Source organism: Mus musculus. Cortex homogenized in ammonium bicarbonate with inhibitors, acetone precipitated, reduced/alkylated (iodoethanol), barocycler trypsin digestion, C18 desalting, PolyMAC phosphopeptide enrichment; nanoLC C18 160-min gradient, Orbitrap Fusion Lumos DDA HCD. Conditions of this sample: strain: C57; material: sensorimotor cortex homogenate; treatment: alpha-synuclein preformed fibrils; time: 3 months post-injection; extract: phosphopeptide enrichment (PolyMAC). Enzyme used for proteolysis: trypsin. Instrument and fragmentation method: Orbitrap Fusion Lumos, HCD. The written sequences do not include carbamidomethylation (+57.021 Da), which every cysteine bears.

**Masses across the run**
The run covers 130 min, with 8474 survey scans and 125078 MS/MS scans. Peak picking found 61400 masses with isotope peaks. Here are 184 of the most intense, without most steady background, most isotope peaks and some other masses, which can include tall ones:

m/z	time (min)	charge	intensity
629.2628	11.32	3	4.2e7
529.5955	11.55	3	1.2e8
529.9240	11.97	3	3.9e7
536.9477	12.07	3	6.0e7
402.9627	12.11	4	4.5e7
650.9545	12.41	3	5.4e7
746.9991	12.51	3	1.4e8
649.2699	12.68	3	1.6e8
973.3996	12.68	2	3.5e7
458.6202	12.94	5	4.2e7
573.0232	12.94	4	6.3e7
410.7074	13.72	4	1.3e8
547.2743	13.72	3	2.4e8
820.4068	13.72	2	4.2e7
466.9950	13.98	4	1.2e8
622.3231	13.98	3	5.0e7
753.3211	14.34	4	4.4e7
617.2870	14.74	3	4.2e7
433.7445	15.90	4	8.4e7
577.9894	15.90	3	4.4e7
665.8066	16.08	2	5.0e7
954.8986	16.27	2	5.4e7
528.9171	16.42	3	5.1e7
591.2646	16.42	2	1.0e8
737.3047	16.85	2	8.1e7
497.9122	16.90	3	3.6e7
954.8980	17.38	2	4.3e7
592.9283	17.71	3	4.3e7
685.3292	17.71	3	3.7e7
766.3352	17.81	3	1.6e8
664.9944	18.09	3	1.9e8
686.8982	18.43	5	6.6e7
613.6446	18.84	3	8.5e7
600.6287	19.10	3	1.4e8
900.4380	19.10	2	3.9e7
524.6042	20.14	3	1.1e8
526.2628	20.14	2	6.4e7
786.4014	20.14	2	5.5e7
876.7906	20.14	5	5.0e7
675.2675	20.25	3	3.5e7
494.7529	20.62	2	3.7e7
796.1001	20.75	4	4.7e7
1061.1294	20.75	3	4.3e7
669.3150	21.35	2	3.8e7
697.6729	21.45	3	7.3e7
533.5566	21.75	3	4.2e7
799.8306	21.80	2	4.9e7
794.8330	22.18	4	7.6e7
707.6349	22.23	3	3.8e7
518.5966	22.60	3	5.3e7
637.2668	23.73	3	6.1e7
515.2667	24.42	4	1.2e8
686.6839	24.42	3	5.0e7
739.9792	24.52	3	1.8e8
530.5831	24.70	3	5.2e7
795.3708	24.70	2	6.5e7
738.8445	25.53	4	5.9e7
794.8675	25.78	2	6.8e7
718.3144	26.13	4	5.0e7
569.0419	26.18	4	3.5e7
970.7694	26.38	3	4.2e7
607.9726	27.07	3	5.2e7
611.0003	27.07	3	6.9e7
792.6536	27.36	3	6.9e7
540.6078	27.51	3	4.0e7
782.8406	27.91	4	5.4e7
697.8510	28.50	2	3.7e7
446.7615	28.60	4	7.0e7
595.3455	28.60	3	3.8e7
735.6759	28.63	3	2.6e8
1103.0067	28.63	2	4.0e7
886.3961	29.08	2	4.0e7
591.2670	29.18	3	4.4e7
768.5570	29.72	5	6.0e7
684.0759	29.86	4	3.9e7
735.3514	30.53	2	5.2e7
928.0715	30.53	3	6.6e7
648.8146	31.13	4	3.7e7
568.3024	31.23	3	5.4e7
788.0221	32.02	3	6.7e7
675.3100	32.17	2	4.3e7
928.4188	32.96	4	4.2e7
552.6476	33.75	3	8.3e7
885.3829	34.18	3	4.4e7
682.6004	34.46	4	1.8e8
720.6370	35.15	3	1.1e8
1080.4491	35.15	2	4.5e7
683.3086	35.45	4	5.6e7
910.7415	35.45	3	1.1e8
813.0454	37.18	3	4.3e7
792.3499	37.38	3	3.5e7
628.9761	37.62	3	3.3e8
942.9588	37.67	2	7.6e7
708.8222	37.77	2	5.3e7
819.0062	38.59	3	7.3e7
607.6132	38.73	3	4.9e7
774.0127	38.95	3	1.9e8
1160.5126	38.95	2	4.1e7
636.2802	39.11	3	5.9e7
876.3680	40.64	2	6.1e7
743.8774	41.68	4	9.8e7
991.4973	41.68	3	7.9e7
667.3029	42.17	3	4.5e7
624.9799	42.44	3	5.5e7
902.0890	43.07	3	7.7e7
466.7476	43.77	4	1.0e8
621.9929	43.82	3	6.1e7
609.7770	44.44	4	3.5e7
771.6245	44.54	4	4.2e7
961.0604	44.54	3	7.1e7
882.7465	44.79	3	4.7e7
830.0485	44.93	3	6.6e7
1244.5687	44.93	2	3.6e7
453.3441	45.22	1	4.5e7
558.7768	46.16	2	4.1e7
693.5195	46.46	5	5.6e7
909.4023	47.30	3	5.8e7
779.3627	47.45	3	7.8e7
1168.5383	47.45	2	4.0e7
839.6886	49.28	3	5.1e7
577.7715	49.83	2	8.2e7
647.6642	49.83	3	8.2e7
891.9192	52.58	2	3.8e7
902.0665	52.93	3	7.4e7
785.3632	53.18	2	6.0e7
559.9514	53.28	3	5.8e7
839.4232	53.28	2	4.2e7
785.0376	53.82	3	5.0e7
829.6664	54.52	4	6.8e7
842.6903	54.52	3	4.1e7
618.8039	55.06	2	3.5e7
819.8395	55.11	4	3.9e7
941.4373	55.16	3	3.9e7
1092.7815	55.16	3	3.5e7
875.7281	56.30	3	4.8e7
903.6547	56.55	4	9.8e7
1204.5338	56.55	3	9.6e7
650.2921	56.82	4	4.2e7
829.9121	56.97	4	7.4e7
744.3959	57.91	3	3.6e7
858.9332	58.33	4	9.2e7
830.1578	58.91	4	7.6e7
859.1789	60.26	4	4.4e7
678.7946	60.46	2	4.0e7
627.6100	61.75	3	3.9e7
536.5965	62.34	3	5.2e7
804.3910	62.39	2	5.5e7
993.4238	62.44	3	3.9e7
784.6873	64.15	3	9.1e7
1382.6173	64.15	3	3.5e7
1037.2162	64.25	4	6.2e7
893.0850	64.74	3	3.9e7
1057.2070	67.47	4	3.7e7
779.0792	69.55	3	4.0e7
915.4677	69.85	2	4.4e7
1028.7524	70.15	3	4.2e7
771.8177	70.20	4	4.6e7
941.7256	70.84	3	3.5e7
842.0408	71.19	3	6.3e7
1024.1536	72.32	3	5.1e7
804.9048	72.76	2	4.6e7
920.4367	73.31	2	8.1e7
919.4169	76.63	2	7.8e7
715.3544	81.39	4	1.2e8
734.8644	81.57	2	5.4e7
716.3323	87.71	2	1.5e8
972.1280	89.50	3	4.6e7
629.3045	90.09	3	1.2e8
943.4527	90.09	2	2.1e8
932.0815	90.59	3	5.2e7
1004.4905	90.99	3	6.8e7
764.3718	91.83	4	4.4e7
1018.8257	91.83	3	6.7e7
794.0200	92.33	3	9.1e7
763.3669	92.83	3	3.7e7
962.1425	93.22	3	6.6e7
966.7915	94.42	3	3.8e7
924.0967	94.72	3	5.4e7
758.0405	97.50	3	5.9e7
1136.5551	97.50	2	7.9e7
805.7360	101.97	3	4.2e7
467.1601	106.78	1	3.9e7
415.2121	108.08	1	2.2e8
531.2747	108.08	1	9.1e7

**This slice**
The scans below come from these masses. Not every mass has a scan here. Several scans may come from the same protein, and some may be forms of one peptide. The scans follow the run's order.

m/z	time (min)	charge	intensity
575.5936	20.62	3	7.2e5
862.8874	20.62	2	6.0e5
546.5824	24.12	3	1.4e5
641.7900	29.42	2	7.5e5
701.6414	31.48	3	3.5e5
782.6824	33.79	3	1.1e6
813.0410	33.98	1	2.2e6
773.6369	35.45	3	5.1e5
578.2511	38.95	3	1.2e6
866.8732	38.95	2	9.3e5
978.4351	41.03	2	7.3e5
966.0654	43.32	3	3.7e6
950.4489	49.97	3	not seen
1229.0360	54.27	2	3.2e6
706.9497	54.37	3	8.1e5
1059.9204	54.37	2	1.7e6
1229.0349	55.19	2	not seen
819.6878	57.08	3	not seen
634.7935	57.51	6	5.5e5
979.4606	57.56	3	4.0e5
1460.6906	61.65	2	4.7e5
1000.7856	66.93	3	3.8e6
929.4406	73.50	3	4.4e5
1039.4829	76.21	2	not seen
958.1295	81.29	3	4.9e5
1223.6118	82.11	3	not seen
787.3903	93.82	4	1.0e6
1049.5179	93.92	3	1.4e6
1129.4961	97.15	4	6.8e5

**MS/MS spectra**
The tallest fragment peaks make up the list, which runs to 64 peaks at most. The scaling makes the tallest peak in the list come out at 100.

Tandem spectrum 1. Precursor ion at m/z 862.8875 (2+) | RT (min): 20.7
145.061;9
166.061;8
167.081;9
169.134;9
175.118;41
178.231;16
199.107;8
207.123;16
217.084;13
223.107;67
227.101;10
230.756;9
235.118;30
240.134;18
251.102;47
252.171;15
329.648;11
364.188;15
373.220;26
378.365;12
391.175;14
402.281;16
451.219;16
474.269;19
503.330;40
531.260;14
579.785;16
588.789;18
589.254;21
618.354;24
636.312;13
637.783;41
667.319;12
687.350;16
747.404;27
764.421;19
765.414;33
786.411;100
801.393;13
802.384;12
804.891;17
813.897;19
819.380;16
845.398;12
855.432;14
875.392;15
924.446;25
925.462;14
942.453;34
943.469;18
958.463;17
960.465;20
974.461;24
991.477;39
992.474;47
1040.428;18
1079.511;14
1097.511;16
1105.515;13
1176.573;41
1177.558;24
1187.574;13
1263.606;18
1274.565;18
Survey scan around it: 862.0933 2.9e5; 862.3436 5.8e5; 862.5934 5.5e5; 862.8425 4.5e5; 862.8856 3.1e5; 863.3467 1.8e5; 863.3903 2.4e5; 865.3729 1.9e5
Assigned peaks: y1 = 175.118 | y3 = 373.220 | y4 = 474.269 | y7 = 786.411 | y9 = 1040.428 | y10^2 = 589.254 | y11 = 1274.565 | y11^2 = 637.783 | y14^2 = 819.380 | b2 = 251.102 | b3 = 364.188 | b4 = 451.219 | y8-H3PO4 = 855.432 | y9-H3PO4 = 942.453 | y10-H3PO4 = 1079.511 | y11-H3PO4 = 1176.573 | y11-H3PO4^2 = 588.789 | y12-H3PO4 = 1263.606 | b6-H2O = 667.319 | a2 = 223.107 | prec-H3PO4^2 = 813.897 | TP internal = 199.107 | PH-CO internal = 207.123 | PH internal = 235.118
Call: SYISPHSS[+79.9663]PSQTPTR
Estimated probability: 0.95
Source protein: a variant or close relative of Autophagy-related protein 2 homolog B (Atg2b, Q80XK6)

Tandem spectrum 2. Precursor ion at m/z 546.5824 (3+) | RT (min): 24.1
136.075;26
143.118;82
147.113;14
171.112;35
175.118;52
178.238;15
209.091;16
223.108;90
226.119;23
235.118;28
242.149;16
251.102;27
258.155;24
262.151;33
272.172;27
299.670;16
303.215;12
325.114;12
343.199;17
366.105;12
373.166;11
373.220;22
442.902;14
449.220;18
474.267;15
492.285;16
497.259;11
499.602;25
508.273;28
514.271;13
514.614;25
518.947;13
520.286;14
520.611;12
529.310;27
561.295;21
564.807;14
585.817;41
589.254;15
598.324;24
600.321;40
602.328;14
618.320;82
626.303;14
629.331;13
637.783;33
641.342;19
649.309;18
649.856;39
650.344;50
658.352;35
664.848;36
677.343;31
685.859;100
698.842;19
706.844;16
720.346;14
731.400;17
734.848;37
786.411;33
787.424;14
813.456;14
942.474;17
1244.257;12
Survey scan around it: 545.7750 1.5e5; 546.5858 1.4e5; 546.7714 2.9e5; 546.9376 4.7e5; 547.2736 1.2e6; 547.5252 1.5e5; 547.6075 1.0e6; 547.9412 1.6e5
Assigned peaks: y1 = 175.118 | y3 = 373.220 | y4 = 474.267 | y5 = 602.328 | y7 = 786.411 | y10^2 = 589.254 | y11^2 = 637.783 | b2 = 251.102 | y2-H2O = 258.155 | y9-H3PO4 = 942.474 | a2 = 223.108 | immonium Y = 136.075
Call: SYIPHSS[+79.9663]PSQTPTR
Estimated probability: 0.85
Next best: SYIPHS[+79.9663]SPSQTPTR 0.10
These differ only in where the modification sits.
Source protein: Autophagy-related protein 2 homolog B (Atg2b, Q80XK6)

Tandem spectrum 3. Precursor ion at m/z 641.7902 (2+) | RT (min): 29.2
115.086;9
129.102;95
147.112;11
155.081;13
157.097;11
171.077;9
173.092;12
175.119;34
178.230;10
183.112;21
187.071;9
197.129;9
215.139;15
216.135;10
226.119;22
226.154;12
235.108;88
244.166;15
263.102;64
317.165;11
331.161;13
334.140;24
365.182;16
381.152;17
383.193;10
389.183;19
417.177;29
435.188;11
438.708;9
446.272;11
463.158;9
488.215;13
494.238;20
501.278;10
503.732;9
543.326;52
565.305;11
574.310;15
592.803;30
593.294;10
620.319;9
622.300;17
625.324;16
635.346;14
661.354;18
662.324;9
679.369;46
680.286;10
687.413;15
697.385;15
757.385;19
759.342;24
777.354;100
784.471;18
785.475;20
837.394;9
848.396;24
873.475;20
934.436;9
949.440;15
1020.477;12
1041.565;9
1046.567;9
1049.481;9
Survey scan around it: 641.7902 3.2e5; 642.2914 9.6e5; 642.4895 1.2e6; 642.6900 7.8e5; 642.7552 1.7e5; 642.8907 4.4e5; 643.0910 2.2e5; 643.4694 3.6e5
Assigned peaks: y1 = 147.112 | y7 = 777.354 | y7^2 = 389.183 | y8 = 848.396 | y9 = 949.440 | y10 = 1020.477 | b2 = 263.102 | b3 = 334.140 | b4 = 435.188 | y1-H2O = 129.102 | y7-H2O = 759.342 | b4-H2O = 417.177 | b5-H2O = 488.215 | a2 = 235.108 | prec-H3PO4^2 = 592.803 | PPTS[+79.9663] internal = 463.158
Call: DFATAPPTS[+79.9663]PAK
Estimated probability: 0.75
Next best: DFATAPPT[+79.9663]SPAK 0.15
These differ only in where the modification sits.
Source protein: Autophagy-related protein 2 homolog B (Atg2b, Q80XK6)

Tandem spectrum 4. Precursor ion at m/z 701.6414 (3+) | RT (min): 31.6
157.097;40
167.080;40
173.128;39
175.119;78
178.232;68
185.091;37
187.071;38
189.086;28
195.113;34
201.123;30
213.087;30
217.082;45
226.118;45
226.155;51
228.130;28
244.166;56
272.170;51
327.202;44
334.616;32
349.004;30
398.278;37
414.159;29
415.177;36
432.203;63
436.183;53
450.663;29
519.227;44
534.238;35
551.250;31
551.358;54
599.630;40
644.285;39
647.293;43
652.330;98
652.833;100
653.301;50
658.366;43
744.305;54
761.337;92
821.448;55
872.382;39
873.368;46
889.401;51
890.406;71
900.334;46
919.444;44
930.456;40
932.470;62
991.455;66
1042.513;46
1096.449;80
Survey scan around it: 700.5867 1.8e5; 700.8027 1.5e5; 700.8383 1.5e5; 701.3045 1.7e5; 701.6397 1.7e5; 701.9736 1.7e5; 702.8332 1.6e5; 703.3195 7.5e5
Assigned peaks: y1 = 175.119 | y3 = 432.203 | y4 = 519.227 | y6 = 647.293 | y7 = 761.337 | y8 = 889.401 | b7 = 900.334 | b7^2 = 450.663 | y3-NH3 = 415.177 | y7-NH3 = 744.305 | y8-NH3 = 872.382 | b9-H2O = 1096.449 | y8 M+1 = 890.406
Call: FRGS[+79.9663]QEDLTVQNGASPCR via the M+1 peak
Estimated probability: 0.90
Source protein: Phosphatidylinositol polyphosphate 5-phosphatase type IV (Inpp5e, Q9JII1)

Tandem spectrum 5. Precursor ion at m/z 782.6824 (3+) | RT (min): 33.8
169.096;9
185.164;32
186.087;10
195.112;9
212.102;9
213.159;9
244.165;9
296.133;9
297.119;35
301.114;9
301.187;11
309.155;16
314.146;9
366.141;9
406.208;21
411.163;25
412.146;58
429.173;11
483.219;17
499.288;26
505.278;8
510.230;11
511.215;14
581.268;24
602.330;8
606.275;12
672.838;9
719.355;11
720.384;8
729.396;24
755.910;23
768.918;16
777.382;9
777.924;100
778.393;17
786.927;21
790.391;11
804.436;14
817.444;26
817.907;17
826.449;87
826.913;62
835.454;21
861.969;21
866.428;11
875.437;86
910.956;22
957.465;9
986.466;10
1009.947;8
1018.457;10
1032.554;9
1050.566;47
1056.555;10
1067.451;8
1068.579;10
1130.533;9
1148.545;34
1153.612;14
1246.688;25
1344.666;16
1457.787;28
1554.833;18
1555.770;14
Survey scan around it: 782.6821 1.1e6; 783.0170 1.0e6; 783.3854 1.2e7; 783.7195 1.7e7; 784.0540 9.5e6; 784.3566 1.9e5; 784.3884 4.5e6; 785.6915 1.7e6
Assigned peaks: y5 = 606.275 | y6 = 719.355 | y7 = 790.391 | y19^2 = 1067.451 | b2 = 213.159 | y19-H3PO4^2 = 1018.457 | b9-H3PO4 = 957.465 | a2 = 185.164
Call: VITS[+79.9663]DRSSEVGTDEALDDTQK
Estimated probability: 0.25
Next best: VITSDRSS[+79.9663]EVGTDEALDDTQK 0.25; VIT[+79.9663]SDRSSEVGTDEALDDTQK 0.20; VITSDRS[+79.9663]SEVGTDEALDDTQK 0.15
These differ only in where the modification sits.
Source protein: STE20-like serine/threonine-protein kinase (Slk, O54988)

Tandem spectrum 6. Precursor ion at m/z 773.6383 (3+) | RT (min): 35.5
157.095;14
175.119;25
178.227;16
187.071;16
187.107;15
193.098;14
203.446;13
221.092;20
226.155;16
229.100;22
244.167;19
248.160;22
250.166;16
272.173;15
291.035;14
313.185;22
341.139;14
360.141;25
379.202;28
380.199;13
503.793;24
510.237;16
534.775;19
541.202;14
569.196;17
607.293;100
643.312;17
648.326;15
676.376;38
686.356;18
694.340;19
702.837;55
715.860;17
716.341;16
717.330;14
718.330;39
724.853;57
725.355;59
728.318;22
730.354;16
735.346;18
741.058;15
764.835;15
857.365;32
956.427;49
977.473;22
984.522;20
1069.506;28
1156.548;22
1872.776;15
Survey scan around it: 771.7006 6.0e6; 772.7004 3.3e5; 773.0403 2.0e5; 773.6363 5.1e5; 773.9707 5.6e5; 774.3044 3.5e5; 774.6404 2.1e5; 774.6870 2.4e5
Assigned peaks: y2 = 248.160 | y3 = 379.202 | y4 = 510.237 | y5 = 607.293 | y6 = 735.346 | b2 = 221.092 | y6-H2O = 717.330 | y6-NH3 = 718.330 | a2 = 193.098 | PMM internal = 360.141
Call: YGGDSDHPSDGET[+79.9663]SVQPMMTK
Estimated probability: 0.35
Next best: YGGDSDHPSDGETS[+79.9663]VQPMMTK 0.25; YGGDSDHPS[+79.9663]DGETSVQPMMTK 0.15; YGGDS[+79.9663]DHPSDGETSVQPMMTK 0.10
These differ only in where the modification sits.
Source protein: Microprocessor complex subunit DGCR8 (Dgcr8, Q9EQM6)

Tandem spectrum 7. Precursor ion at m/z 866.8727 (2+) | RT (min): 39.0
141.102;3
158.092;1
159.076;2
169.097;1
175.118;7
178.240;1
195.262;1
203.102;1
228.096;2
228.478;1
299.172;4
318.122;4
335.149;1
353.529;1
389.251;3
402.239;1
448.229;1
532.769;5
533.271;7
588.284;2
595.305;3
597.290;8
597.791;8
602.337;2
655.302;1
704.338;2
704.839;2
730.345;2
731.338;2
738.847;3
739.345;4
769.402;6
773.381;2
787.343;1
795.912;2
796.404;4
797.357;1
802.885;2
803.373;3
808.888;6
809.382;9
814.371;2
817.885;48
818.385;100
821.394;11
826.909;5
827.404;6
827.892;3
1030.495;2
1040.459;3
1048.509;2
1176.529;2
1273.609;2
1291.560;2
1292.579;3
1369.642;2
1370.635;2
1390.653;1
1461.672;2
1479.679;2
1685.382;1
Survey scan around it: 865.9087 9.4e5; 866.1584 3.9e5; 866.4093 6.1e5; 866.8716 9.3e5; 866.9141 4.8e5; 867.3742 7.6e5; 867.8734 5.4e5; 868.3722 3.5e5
Assigned peaks: y1 = 175.118 | y2 = 335.149 | y3 = 448.229 | y4 = 595.305 | y6 = 821.394 | y8^2 = 532.769 | y9^2 = 597.290 | y11^2 = 704.338 | b2 = 159.076 | y1-NH3 = 158.092 | y2-NH3 = 318.122 | y9-H2O^2 = 588.284 | y10-NH3 = 1291.560 | y11-NH3 = 1390.653 | y12-H3PO4^2 = 738.847 | b3-H3PO4 = 228.096 | b8-H3PO4 = 814.371 | b10-H3PO4 = 1040.459 | prec-H3PO4^2 = 817.885 | y8^2 M+1 = 533.271 | y9^2 M+1 = 597.791 | y11^2 M+1 = 704.839 | y12-H3PO4^2 M+1 = 739.345
Call: SAS[+79.9663]VDESRPEFICR
Estimated probability: 0.99
Source protein: Autophagy-related protein 2 homolog B (Atg2b, Q80XK6)

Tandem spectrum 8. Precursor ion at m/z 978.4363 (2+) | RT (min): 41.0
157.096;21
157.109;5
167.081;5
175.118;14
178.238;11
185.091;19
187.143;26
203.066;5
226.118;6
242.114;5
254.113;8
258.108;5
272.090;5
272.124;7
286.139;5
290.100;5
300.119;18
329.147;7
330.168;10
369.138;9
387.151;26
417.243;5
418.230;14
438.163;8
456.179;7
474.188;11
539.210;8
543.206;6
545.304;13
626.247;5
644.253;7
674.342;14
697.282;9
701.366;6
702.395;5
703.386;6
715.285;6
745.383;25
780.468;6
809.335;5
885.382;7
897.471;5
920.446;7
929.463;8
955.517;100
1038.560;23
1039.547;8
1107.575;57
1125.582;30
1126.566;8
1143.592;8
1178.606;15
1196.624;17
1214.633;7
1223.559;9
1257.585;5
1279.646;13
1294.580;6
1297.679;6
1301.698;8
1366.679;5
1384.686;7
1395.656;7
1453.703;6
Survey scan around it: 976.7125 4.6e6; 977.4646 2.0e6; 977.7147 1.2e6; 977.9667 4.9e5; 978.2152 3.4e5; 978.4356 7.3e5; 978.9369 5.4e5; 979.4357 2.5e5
Assigned peaks: y1 = 175.118 | y3 = 417.243 | y4 = 545.304 | y5 = 674.342 | y6 = 745.383 | y8 = 955.517 | y10 = 1223.559 | y11 = 1294.580 | y12 = 1395.656 | b2 = 185.091 | b3 = 272.124 | b4 = 387.151 | b5 = 474.188 | y1-H2O = 157.109 | y9-H3PO4 = 1038.560 | y10-H3PO4 = 1125.582 | y11-H3PO4 = 1196.624 | y12-H3PO4 = 1297.679 | y13-H3PO4 = 1384.686 | b2-H2O = 167.081 | b3-H2O = 254.113 | b4-H2O = 369.138 | b5-H2O = 456.179 | b6-H2O = 543.206 | b7-H2O = 644.253 | b8-H2O = 715.285 | a2 = 157.096 | SD internal = 203.066 | EQ internal = 258.108 | SDS internal = 290.100 | PSD internal = 300.119 | AEQ internal = 329.147
Call: SPSDSSTAST[+79.9663]PIAEQIER
Estimated probability: 0.95
Source protein: Drebrin (Dbn1, Q9QXS6)

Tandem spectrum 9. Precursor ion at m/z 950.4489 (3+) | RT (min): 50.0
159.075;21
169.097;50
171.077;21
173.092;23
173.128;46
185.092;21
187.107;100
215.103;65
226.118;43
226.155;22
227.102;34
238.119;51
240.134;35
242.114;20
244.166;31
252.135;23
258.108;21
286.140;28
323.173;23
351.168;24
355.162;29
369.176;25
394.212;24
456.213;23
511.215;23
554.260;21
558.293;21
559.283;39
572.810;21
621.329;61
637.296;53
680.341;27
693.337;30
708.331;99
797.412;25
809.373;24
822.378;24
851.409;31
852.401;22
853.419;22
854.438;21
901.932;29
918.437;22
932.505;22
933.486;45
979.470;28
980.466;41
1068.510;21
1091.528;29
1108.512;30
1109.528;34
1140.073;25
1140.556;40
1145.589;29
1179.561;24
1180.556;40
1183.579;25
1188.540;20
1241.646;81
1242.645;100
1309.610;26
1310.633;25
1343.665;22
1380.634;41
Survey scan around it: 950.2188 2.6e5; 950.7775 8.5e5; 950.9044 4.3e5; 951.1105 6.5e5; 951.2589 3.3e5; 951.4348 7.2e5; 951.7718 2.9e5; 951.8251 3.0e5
Assigned peaks: y8 = 932.505 | y11 = 1241.646 | y11^2 = 621.329 | b2 = 215.103 | b3 = 286.140 | y21-H2O^2 = 1179.561 | y24-NH3^2 = 1309.610 | b4-H2O = 369.176 | b5-H2O = 456.213 | a2 = 187.107 | y11 M+1 = 1242.645
Call: DVATSPIS[+79.9663]PTENNTTPPDALTRNTEK
Estimated probability: 0.25
Next best: DVATSPISPTENNTT[+79.9663]PPDALTRNTEK 0.15; DVATS[+79.9663]PISPTENNTTPPDALTRNTEK 0.10
These differ only in where the modification sits.
Source protein: non-specific serine/threonine protein kinase (Pak1, G5E884), if the peptide is right

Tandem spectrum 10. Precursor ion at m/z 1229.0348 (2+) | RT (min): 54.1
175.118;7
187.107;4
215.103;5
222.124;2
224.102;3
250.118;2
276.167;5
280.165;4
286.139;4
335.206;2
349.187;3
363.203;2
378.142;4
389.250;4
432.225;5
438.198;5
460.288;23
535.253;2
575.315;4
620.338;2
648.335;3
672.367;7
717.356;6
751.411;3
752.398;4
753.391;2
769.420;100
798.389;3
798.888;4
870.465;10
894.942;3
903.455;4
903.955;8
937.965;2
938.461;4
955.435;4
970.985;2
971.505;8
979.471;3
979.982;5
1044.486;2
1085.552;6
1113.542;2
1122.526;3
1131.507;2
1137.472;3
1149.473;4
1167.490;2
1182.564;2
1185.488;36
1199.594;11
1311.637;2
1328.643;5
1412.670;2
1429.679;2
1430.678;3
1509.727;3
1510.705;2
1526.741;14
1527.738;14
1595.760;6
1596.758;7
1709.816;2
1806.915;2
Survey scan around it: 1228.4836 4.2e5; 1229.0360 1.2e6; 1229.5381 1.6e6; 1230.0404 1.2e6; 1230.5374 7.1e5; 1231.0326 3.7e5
Assigned peaks: y1 = 175.118 | y2 = 276.167 | y3 = 389.250 | y4 = 460.288 | y5 = 575.315 | y6 = 672.367 | y7 = 769.420 | y8 = 870.465 | y9 = 971.505 | y10 = 1085.552 | y11 = 1199.594 | y12 = 1328.643 | y13 = 1429.679 | y14 = 1526.741 | b2 = 215.103 | b3 = 286.139 | y7-H2O = 751.411 | y7-NH3 = 752.398 | y11-NH3 = 1182.564 | y13-NH3 = 1412.670 | y14-NH3 = 1509.727 | y15-H3PO4 = 1595.760 | y15-H3PO4^2 = 798.389 | y17-H3PO4^2 = 903.455 | y21-H3PO4^2 = 1122.526 | a2 = 187.107 | S[+79.9663]PI internal = 378.142 | y15-H3PO4^2 M+1 = 798.888 | y17-H3PO4^2 M+1 = 903.955 | y13 M+1 = 1430.678 | y14 M+1 = 1527.738 | y15-H3PO4 M+1 = 1596.758
Call: DVATS[+79.9663]PIS[+79.9663]PTENNTTPPDALTR
Estimated probability: 0.65
Next best: DVAT[+79.9663]SPIS[+79.9663]PTENNTTPPDALTR 0.30
These differ only in where the modification sits.
Source protein: non-specific serine/threonine protein kinase (Pak1, G5E884)

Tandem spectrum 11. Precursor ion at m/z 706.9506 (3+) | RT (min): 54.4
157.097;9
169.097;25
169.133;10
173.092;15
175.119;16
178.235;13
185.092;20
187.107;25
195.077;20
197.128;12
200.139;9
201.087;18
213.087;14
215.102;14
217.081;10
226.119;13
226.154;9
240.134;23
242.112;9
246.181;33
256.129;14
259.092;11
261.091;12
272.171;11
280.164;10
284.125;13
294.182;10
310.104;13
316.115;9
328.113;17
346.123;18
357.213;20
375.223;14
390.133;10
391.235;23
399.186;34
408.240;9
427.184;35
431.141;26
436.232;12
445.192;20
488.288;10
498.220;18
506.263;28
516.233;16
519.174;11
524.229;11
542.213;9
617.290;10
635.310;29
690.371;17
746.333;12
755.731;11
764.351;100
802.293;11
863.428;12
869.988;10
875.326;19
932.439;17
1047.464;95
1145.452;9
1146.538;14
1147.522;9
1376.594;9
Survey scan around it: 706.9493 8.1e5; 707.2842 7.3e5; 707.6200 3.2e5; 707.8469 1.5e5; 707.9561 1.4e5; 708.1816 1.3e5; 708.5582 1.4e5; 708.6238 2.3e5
Assigned peaks: y2 = 246.181 | y3 = 375.223 | y4 = 506.263 | y5 = 635.310 | y6 = 764.351 | y7 = 863.428 | y9 = 1145.452 | y13^2 = 802.293 | b3 = 346.123 | b4 = 445.192 | b5 = 516.233 | b8 = 875.326 | y3-H2O = 357.213 | y5-H2O = 617.290 | y6-H2O = 746.333 | y8-H3PO4 = 932.439 | y9-H3PO4 = 1047.464 | y9-H3PO4^2 = 524.229 | y10-H3PO4 = 1146.538 | y12-H3PO4 = 1376.594 | b2-H2O = 213.087 | b3-H2O = 328.113 | b4-H2O = 427.184 | b5-H2O = 498.220 | AE-CO internal = 173.092 | DV-CO internal = 187.107 | AE internal = 201.087 | DV internal = 215.102 | TD internal = 217.081 | EE internal = 259.092 | EM internal = 261.091 | AED internal = 316.115 | EEM internal = 390.133 | AEDD internal = 431.141 | EEME internal = 519.174
Call: ETDVAEDDVDS[+79.9663]VEEMEVK
Estimated probability: 0.99
Source protein: Pre-rRNA-processing protein TSR2 homolog (Tsr2, H7BWY8)

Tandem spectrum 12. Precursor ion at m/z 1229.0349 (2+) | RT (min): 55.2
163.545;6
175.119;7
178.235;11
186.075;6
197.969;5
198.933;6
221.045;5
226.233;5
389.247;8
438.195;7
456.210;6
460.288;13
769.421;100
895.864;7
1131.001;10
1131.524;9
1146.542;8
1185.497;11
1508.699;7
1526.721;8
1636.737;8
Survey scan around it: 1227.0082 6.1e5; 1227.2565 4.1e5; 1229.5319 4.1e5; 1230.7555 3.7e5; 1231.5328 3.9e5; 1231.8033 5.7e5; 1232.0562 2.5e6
Assigned peaks: y1 = 175.119 | y3 = 389.247 | y4 = 460.288 | y7 = 769.421 | b5-H3PO4 = 456.210
Call: DVATS[+79.9663]PIS[+79.9663]PTENNTTPPDALTR
Estimated probability: 0.35
Next best: DVATS[+79.9663]PISPTENNTT[+79.9663]PPDALTR 0.15; DVATSPIS[+79.9663]PTENNTT[+79.9663]PPDALTR 0.10; DVAT[+79.9663]SPIS[+79.9663]PTENNTTPPDALTR 0.05
These differ only in where the modification sits.
Source protein: non-specific serine/threonine protein kinase (Pak1, G5E884), if the peptide is right

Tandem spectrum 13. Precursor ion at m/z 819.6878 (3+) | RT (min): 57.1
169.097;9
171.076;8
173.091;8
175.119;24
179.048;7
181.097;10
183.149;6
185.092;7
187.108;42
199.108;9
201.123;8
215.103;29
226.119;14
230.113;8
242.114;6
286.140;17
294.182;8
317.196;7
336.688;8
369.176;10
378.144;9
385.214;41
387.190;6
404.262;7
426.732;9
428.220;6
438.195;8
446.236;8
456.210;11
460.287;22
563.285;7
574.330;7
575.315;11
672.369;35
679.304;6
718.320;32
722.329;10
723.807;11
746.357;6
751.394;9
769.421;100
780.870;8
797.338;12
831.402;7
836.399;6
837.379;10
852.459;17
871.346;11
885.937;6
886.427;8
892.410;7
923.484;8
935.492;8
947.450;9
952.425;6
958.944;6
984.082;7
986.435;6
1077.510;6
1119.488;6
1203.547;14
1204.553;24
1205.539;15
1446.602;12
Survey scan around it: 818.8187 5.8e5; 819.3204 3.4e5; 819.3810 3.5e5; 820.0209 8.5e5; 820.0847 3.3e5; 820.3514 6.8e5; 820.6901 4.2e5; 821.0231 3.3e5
Assigned peaks: y1 = 175.119 | y4 = 460.287 | y5 = 575.315 | y6 = 672.369 | y6^2 = 336.688 | y7 = 769.421 | y7^2 = 385.214 | b2 = 215.103 | b3 = 286.140 | b4 = 387.190 | y8-H3PO4 = 852.459 | y8-H3PO4^2 = 426.732 | b4-H2O = 369.176 | b5-H2O = 456.210 | a2 = 187.108 | AT internal = 173.091 | PT-H2O internal = 181.097 | SP internal = 185.092 | PT internal = 199.108 | PIS[+79.9663] internal = 378.144
Call: DVATSPIS[+79.9663]PTENNTT[+79.9663]PPDALTR
Estimated probability: 0.55
Next best: DVATS[+79.9663]PISPTENNTT[+79.9663]PPDALTR 0.15; DVATSPISPT[+79.9663]ENNTT[+79.9663]PPDALTR 0.10
These differ only in where the modification sits.
Source protein: non-specific serine/threonine protein kinase (Pak1, G5E884), if the peptide is right

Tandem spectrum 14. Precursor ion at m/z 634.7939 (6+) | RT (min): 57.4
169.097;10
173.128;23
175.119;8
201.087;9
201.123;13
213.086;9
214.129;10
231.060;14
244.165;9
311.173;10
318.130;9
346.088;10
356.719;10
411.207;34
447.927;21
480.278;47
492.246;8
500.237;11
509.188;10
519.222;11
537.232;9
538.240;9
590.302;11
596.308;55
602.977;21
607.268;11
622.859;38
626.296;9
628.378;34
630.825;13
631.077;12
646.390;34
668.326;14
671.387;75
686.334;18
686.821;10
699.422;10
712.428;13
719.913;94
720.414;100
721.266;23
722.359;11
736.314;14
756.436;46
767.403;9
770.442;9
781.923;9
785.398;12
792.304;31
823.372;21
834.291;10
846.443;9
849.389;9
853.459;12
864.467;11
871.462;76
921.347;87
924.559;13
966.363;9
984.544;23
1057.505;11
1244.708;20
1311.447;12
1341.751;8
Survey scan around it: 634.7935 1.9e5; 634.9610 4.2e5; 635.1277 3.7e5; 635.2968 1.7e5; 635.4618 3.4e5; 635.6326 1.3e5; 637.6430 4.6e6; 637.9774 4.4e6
Assigned peaks: y6 = 767.403 | y7 = 864.467 | y11 = 1244.708 | y11^2 = 622.859 | y12 = 1341.751 | y12^2 = 671.387 | y12^3 = 447.927 | y13^2 = 719.913 | y13^3 = 480.278 | y14^2 = 770.442 | b2 = 201.123 | b7 = 686.334 | b8 = 785.398 | y7-H2O = 846.443 | b5-H2O = 500.237 | b7-H2O = 668.326 | a2 = 173.128 | SET internal = 318.130 | DDD internal = 346.088 | y13^2 M+1 = 720.414
Call: TVSETPAVPPVS[+79.9663]EDEDDDDDATPPPVIAPRPEHTK
Estimated probability: 0.80
Source protein: non-specific serine/threonine protein kinase (Pak1, G5E884), if the peptide is right

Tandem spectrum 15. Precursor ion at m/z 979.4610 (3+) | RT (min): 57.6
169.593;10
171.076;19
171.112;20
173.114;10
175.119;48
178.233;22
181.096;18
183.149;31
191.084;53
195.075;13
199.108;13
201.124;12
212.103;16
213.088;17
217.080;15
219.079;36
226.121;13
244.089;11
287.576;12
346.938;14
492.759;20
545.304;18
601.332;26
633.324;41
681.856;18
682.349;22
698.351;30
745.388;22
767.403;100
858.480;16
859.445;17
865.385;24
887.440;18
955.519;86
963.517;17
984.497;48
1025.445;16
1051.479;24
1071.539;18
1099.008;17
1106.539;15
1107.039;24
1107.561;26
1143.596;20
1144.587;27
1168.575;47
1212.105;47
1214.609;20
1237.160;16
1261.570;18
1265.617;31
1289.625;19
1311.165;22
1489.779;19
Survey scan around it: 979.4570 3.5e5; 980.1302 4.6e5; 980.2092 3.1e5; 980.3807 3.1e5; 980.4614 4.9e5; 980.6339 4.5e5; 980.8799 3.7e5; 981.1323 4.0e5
Assigned peaks: y1 = 175.119 | y4 = 545.304 | y6 = 745.388 | y8 = 955.519 | y10 = 1143.596 | b2 = 219.079 | y21-H3PO4^2 = 1106.539 | b9-H2O = 963.517 | a2 = 191.084 | y21-H3PO4^2 M+1 = 1107.039
Call: M[+15.9949]APTPIPTRS[+79.9663]PSDSSTASTPIAEQIER
Estimated probability: 0.40
Next best: M[+15.9949]APTPIPTRSPS[+79.9663]DSSTASTPIAEQIER 0.10; M[+15.9949]APTPIPTRSPSDS[+79.9663]STASTPIAEQIER 0.10; M[+15.9949]APTPIPTRSPSDSS[+79.9663]TASTPIAEQIER 0.10
These differ only in where the modification sits.
Source protein: Drebrin (Dbn1, Q9QXS6), if the peptide is right

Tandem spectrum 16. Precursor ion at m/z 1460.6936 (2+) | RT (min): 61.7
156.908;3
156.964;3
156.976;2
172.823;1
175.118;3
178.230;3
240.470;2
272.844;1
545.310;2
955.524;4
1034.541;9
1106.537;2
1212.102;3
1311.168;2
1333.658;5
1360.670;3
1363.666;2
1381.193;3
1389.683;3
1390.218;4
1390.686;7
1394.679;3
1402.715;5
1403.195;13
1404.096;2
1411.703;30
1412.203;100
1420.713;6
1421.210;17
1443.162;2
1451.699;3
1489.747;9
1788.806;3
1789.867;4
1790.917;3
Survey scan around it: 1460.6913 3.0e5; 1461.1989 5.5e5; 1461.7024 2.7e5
Against scan 8, this peptide measures about 964.51 Da heavier. Recurring here: scan 8's y1, y4 and y8.
Assigned peaks: y1 = 175.118 | y4 = 545.310 | y8 = 955.524 | y13 = 1402.715 | y14 = 1489.747 | y21-H3PO4^2 = 1106.537 | b10-H3PO4 = 1034.541 | b13-H3PO4 = 1333.658 | prec-H3PO4^2 = 1411.703 | prec-H2O^2 = 1451.699
Call: MAPTPIPTRS[+79.9663]PSDSSTASTPIAEQIER
Estimated probability: 0.70
Next best: MAPT[+79.9663]PIPTRSPSDSSTASTPIAEQIER 0.10; MAPTPIPT[+79.9663]RSPSDSSTASTPIAEQIER 0.05
These differ only in where the modification sits.
Source protein: Drebrin (Dbn1, Q9QXS6)

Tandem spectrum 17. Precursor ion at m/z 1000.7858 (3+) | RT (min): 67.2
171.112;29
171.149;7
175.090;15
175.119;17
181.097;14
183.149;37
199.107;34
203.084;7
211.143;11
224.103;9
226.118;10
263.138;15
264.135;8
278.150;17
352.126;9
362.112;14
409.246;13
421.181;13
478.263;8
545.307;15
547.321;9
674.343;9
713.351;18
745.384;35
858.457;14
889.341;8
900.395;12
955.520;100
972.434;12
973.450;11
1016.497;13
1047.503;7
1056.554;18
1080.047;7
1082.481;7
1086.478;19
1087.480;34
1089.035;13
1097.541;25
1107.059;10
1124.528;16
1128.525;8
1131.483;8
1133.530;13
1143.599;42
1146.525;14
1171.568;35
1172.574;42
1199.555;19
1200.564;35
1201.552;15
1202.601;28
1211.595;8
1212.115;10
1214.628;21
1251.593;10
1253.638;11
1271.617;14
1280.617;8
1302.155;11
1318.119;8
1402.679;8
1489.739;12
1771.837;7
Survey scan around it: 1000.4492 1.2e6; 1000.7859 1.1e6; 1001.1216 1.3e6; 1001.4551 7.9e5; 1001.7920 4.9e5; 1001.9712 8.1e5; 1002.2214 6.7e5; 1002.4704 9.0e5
Assigned peaks: y1 = 175.119 | y4 = 545.307 | y5 = 674.343 | y6 = 745.384 | y7 = 858.457 | y8 = 955.520 | y8^2 = 478.263 | y9 = 1056.554 | y10 = 1143.599 | y11 = 1214.628 | y14 = 1489.739 | b2 = 203.084 | y17-NH3 = 1771.837 | y21-H3PO4^2 = 1146.525 | y23-H3PO4^2 = 1251.593 | a2 = 175.090 | PTPI internal = 409.246
Call: MAPTPIPT[+79.9663]RS[+79.9663]PSDSSTASTPIAEQIER
Estimated probability: 0.30
Next best: MAPTPIPTRS[+79.9663]PS[+79.9663]DSSTASTPIAEQIER 0.30; MAPTPIPTRS[+79.9663]PSDS[+79.9663]STASTPIAEQIER 0.10; MAPTPIPTRS[+79.9663]PSDSS[+79.9663]TASTPIAEQIER 0.05
These differ only in where the modification sits.
Source protein: Drebrin (Dbn1, Q9QXS6), if the peptide is right

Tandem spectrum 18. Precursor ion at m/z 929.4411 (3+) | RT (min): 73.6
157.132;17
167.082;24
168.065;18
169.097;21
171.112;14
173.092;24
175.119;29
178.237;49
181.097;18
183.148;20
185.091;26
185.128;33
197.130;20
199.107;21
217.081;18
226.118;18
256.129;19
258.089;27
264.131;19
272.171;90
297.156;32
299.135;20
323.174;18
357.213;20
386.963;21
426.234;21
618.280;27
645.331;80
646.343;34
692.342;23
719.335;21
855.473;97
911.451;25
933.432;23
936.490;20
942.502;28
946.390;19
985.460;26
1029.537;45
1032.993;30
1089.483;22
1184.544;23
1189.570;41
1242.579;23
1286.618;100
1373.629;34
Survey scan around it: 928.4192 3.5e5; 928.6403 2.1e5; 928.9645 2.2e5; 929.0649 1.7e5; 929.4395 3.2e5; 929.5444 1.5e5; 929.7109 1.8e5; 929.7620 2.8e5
Assigned peaks: y1 = 175.119 | y2 = 272.171 | y5 = 645.331 | y5^2 = 323.174 | y7 = 855.473 | y8 = 942.502 | y9 = 1029.537 | y10 = 1189.570 | y11 = 1286.618 | y19^2 = 1032.993 | b2 = 185.128 | b4 = 357.213 | a2 = 157.132 | PS-H2O internal = 167.082 | PA internal = 169.097 | TP-CO internal = 171.112 | AT internal = 173.092 | TP-H2O internal = 181.097 | PS internal = 185.091 | TP internal = 199.107 | SPA internal = 256.129 | PC internal = 258.089 | PAQ internal = 297.156 | PNS internal = 299.135
Call: ALATPST[+79.9663]PPNSPAQSPCSSPLPFEPR
Estimated probability: 0.45
Next best: ALATPS[+79.9663]TPPNSPAQSPCSSPLPFEPR 0.20; ALATPSTPPNS[+79.9663]PAQSPCSSPLPFEPR 0.10; ALAT[+79.9663]PSTPPNSPAQSPCSSPLPFEPR 0.05
These differ only in where the modification sits.
Source protein: Trafficking protein, kinesin binding 2 (Trak2, Q6P9N8)

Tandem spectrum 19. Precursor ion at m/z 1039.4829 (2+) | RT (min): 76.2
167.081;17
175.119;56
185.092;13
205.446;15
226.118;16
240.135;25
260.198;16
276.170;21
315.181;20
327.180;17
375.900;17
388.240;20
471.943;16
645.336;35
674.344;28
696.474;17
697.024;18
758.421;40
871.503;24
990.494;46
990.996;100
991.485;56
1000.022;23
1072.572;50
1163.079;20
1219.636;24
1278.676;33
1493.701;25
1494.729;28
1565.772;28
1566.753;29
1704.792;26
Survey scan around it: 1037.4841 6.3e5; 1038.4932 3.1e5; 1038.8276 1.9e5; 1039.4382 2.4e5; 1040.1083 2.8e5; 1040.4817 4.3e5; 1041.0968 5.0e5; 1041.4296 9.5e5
Assigned peaks: y1 = 175.119 | y5 = 645.336 | y6 = 758.421 | y7 = 871.503 | y9 = 1072.572 | y10 = 1219.636 | y12 = 1493.701 | b2 = 276.170 | y15-H3PO4 = 1704.792 | prec-H3PO4^2 = 990.494 | prec-H3PO4^2 M+1 = 990.996
Call: KFS[+79.9663]AACNFSNILVNQER
Estimated probability: 0.99
Source protein: Endonuclease/exonuclease/phosphatase family domain-containing protein 1 (Eepd1, Q3TGW2)

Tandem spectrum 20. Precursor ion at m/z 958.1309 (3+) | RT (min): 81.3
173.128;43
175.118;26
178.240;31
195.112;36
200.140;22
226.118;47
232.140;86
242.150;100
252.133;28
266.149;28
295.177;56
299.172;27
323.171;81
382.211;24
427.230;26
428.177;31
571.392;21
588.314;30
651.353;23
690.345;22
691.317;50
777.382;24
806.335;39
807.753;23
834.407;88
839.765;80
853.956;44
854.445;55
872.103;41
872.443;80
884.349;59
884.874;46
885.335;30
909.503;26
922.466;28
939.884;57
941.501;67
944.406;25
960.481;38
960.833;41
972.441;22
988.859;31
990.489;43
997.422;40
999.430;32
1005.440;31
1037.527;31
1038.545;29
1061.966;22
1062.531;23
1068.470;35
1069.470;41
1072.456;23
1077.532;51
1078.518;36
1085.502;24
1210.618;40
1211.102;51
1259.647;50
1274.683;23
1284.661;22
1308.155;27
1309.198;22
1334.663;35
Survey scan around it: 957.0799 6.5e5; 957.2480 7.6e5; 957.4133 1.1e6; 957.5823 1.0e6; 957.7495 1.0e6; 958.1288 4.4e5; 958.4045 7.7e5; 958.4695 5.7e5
Assigned peaks: y1 = 175.118 | y7 = 690.345 | y8 = 777.382 | y9 = 834.407 | y11 = 990.489 | y12 = 1077.532 | y15 = 1334.663 | b2 = 242.150 | y14-H2O = 1259.647
Call: IQIPDSQPQS[+79.9663]PGPLGSLSGVGSSGGLSNR
Estimated probability: 0.70
Next best: IQIPDS[+79.9663]QPQSPGPLGSLSGVGSSGGLSNR 0.20
These differ only in where the modification sits.
Source protein: WD repeat-containing protein 81 (Wdr81, Q5ND34)

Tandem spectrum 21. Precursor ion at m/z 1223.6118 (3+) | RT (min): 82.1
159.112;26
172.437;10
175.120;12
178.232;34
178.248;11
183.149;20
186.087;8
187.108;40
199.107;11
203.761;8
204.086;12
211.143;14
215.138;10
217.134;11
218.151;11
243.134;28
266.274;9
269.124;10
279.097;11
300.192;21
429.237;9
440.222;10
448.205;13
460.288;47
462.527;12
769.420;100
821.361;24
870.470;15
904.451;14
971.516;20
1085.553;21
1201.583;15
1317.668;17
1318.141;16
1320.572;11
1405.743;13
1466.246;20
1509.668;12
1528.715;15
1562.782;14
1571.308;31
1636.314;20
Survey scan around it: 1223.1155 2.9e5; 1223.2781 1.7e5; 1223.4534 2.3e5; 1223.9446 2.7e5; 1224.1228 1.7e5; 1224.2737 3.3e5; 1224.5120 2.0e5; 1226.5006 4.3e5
Assigned peaks: y1 = 175.120 | y4 = 460.288 | y7 = 769.420 | y8 = 870.470 | y9 = 971.516 | y10 = 1085.553 | b2 = 187.108 | b3 = 300.192 | b4 = 429.237 | y25-H3PO4^2 = 1317.668 | y28-H3PO4^2 = 1466.246 | y29-H2O^2 = 1562.782 | y30-H3PO4^2 = 1571.308 | a2 = 159.112 | PL-CO internal = 183.149 | TP internal = 199.107 | PL internal = 211.143 | LT internal = 215.138 | IE internal = 243.134
Call: SVIEPLPVTPTRDVATSPISPT[+79.9663]EN[+0.9840]NTTPPDALTR via the M+1 peak
Estimated probability: 0.80
Next best: SVIEPLPVTPTRDVATSPISPT[+79.9663]ENN[+0.9840]TTPPDALTR via the M+1 peak 0.05
Source protein: non-specific serine/threonine protein kinase (Pak1, G5E884)

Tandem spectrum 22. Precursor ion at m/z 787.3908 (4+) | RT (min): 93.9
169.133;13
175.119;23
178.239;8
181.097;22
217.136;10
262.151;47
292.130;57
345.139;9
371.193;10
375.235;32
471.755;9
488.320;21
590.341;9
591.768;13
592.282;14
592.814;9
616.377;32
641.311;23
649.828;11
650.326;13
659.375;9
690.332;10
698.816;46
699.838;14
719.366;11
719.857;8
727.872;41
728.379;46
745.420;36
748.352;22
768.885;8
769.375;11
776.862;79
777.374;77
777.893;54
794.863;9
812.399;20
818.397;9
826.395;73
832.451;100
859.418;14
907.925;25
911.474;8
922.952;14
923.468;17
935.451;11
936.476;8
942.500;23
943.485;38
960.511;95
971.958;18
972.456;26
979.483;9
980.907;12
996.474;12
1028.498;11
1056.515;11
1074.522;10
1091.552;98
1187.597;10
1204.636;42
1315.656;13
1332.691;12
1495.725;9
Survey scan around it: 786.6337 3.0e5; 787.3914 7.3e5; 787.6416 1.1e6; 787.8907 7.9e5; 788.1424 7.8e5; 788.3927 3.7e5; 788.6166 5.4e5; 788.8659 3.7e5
Assigned peaks: y1 = 175.119 | y2 = 262.151 | y3 = 375.235 | y4 = 488.320 | y5 = 616.377 | y6 = 745.420 | y7 = 832.451 | y8 = 960.511 | y9 = 1091.552 | y10 = 1204.636 | y11 = 1332.691 | b6 = 590.341 | b11^2 = 591.768 | b13^2 = 698.816 | b14^2 = 748.352 | b15^2 = 776.862 | b16^2 = 826.395 | b17^2 = 907.925 | b18^2 = 971.958 | b19^2 = 1028.498 | y8-H2O = 942.500 | y8-NH3 = 943.485 | y8-H2O^2 = 471.755 | y9-NH3 = 1074.522 | y11-NH3 = 1315.656 | b9-H2O = 935.451 | b13-H3PO4^2 = 649.828 | b15-H3PO4^2 = 727.872 | YQ internal = 292.130 | QSE internal = 345.139 | EQL internal = 371.193 | b13-H3PO4^2 M+1 = 650.326 | b15-H3PO4^2 M+1 = 728.379 | b18^2 M+1 = 972.456
Call: GPHAKVS[+79.9663]PVNDVDVGVYQLMQSEQLLSR
Estimated probability: 0.99
Source protein: Charged multivesicular body protein 7 (Chmp7, Q8R1T1)

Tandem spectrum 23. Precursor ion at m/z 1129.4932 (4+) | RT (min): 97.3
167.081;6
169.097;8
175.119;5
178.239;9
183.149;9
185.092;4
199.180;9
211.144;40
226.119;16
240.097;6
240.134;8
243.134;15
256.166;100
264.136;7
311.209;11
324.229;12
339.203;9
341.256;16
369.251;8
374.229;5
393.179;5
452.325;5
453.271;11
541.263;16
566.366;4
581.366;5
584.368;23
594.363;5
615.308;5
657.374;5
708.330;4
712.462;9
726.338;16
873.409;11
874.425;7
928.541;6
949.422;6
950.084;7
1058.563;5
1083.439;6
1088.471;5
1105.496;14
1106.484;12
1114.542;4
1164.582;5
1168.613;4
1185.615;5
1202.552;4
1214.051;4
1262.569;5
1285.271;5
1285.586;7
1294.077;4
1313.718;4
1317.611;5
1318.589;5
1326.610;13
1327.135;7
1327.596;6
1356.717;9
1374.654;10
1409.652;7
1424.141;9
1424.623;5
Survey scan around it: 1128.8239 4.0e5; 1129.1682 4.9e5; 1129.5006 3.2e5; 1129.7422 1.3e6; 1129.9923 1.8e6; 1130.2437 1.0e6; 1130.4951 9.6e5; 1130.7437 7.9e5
Assigned peaks: y3 = 374.229 | y5 = 584.368 | y6 = 712.462 | y8 = 928.541 | y11^2 = 657.374 | b3 = 256.166 | b4 = 369.251 | b7 = 594.363 | y2-H2O = 243.134 | y10-NH3 = 1168.613 | y25-NH3^2 = 1424.141 | a4 = 341.256 | a7 = 566.366 | PAG internal = 226.119 | LIP internal = 324.229 | IPAG internal = 339.203 | KPLL internal = 452.325 | PLLE internal = 453.271
Call: AALIPAGLS[+79.9663]DGQFYS[+79.9663]PPESEAGS[+79.9663]EEEAEEKQESEKPLLEL
Estimated probability: 0.15
Next best: AALIPAGLS[+79.9663]DGQFYS[+79.9663]PPES[+79.9663]EAGSEEEAEEKQESEKPLLEL 0.10; AALIPAGLSDGQFYS[+79.9663]PPES[+79.9663]EAGS[+79.9663]EEEAEEKQESEKPLLEL 0.10; AALIPAGLS[+79.9663]DGQFY[+79.9663]S[+79.9663]PPESEAGSEEEAEEKQESEKPLLEL 0.05
These differ only in where the modification sits.
Source protein: STARD3 N-terminal-like protein (Stard3nl, Q9DCI3), if the peptide is right

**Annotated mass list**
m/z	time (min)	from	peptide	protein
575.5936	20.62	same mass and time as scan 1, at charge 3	SYISPHSS[+79.9663]PSQTPTR	a variant or close relative of Atg2b
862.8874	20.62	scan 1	SYISPHSS[+79.9663]PSQTPTR	a variant or close relative of Atg2b
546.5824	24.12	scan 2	SYIPHSS[+79.9663]PSQTPTR (site uncertain)	Atg2b
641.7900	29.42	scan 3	DFATAPPTS[+79.9663]PAK (site uncertain)	Atg2b
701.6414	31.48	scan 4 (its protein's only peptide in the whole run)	FRGS[+79.9663]QEDLTVQNGASPCR via the M+1 peak	Inpp5e (rests on one peptide)
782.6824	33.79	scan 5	VITS[+79.9663]DRSSEVGTDEALDDTQK (site uncertain)	Slk
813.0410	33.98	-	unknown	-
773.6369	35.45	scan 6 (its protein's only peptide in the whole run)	YGGDSDHPSDGET[+79.9663]SVQPMMTK (site uncertain)	Dgcr8 (rests on one peptide)
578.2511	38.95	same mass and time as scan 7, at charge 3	SAS[+79.9663]VDESRPEFICR	Atg2b
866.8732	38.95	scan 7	SAS[+79.9663]VDESRPEFICR	Atg2b
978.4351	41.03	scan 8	SPSDSSTAST[+79.9663]PIAEQIER	Dbn1
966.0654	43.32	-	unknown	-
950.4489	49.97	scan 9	DVATSPIS[+79.9663]PTENNTTPPDALTRNTEK (only a guess)	Pak1, if the peptide is right
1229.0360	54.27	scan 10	DVATS[+79.9663]PIS[+79.9663]PTENNTTPPDALTR (site uncertain)	Pak1
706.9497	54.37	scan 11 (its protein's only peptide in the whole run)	ETDVAEDDVDS[+79.9663]VEEMEVK	Tsr2 (rests on one peptide)
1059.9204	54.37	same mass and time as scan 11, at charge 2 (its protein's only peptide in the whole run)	ETDVAEDDVDS[+79.9663]VEEMEVK	Tsr2 (rests on one peptide)
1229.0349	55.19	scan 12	DVATS[+79.9663]PIS[+79.9663]PTENNTTPPDALTR (only a guess)	Pak1, if the peptide is right
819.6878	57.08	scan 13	DVATSPIS[+79.9663]PTENNTT[+79.9663]PPDALTR (uncertain)	Pak1, if the peptide is right
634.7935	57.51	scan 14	TVSETPAVPPVS[+79.9663]EDEDDDDDATPPPVIAPRPEHTK (uncertain)	Pak1, if the peptide is right
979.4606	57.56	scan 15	M[+15.9949]APTPIPTRS[+79.9663]PSDSSTASTPIAEQIER (only a guess)	Dbn1, if the peptide is right
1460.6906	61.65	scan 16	MAPTPIPTRS[+79.9663]PSDSSTASTPIAEQIER (site uncertain)	Dbn1
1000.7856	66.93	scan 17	MAPTPIPT[+79.9663]RS[+79.9663]PSDSSTASTPIAEQIER (only a guess)	Dbn1, if the peptide is right
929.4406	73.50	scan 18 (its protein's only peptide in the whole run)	ALATPST[+79.9663]PPNSPAQSPCSSPLPFEPR (site uncertain)	Trak2 (rests on one peptide)
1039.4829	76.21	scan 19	KFS[+79.9663]AACNFSNILVNQER	Eepd1
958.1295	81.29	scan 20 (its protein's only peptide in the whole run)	IQIPDSQPQS[+79.9663]PGPLGSLSGVGSSGGLSNR (site uncertain)	Wdr81 (rests on one peptide)
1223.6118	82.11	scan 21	SVIEPLPVTPTRDVATSPISPT[+79.9663]EN[+0.9840]NTTPPDALTR via the M+1 peak (uncertain)	Pak1
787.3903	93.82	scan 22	GPHAKVS[+79.9663]PVNDVDVGVYQLMQSEQLLSR	Chmp7
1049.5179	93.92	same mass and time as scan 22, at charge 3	GPHAKVS[+79.9663]PVNDVDVGVYQLMQSEQLLSR	Chmp7
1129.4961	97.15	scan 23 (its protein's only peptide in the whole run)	AALIPAGLS[+79.9663]DGQFYS[+79.9663]PPESEAGS[+79.9663]EEEAEEKQESEKPLLEL (only a guess)	Stard3nl, if the peptide is right (rests on one peptide)

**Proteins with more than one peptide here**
- Scans 1, 2, 3 and 7: 4 peptides of Autophagy-related protein 2 homolog B (Atg2b, Q80XK6) or of its close relatives.
- Scans 8 and 16: 2 peptides of Drebrin (Dbn1, Q9QXS6). These scans cover residues 376-402 of its 706 residues. Scans 15 and 17 may belong here too.
- Scans 10 and 21: 2 peptides of non-specific serine/threonine protein kinase (Pak1, G5E884). These scans cover residues 203-236 of its 544 residues. Scans 9, 12, 13 and 14 may belong here too.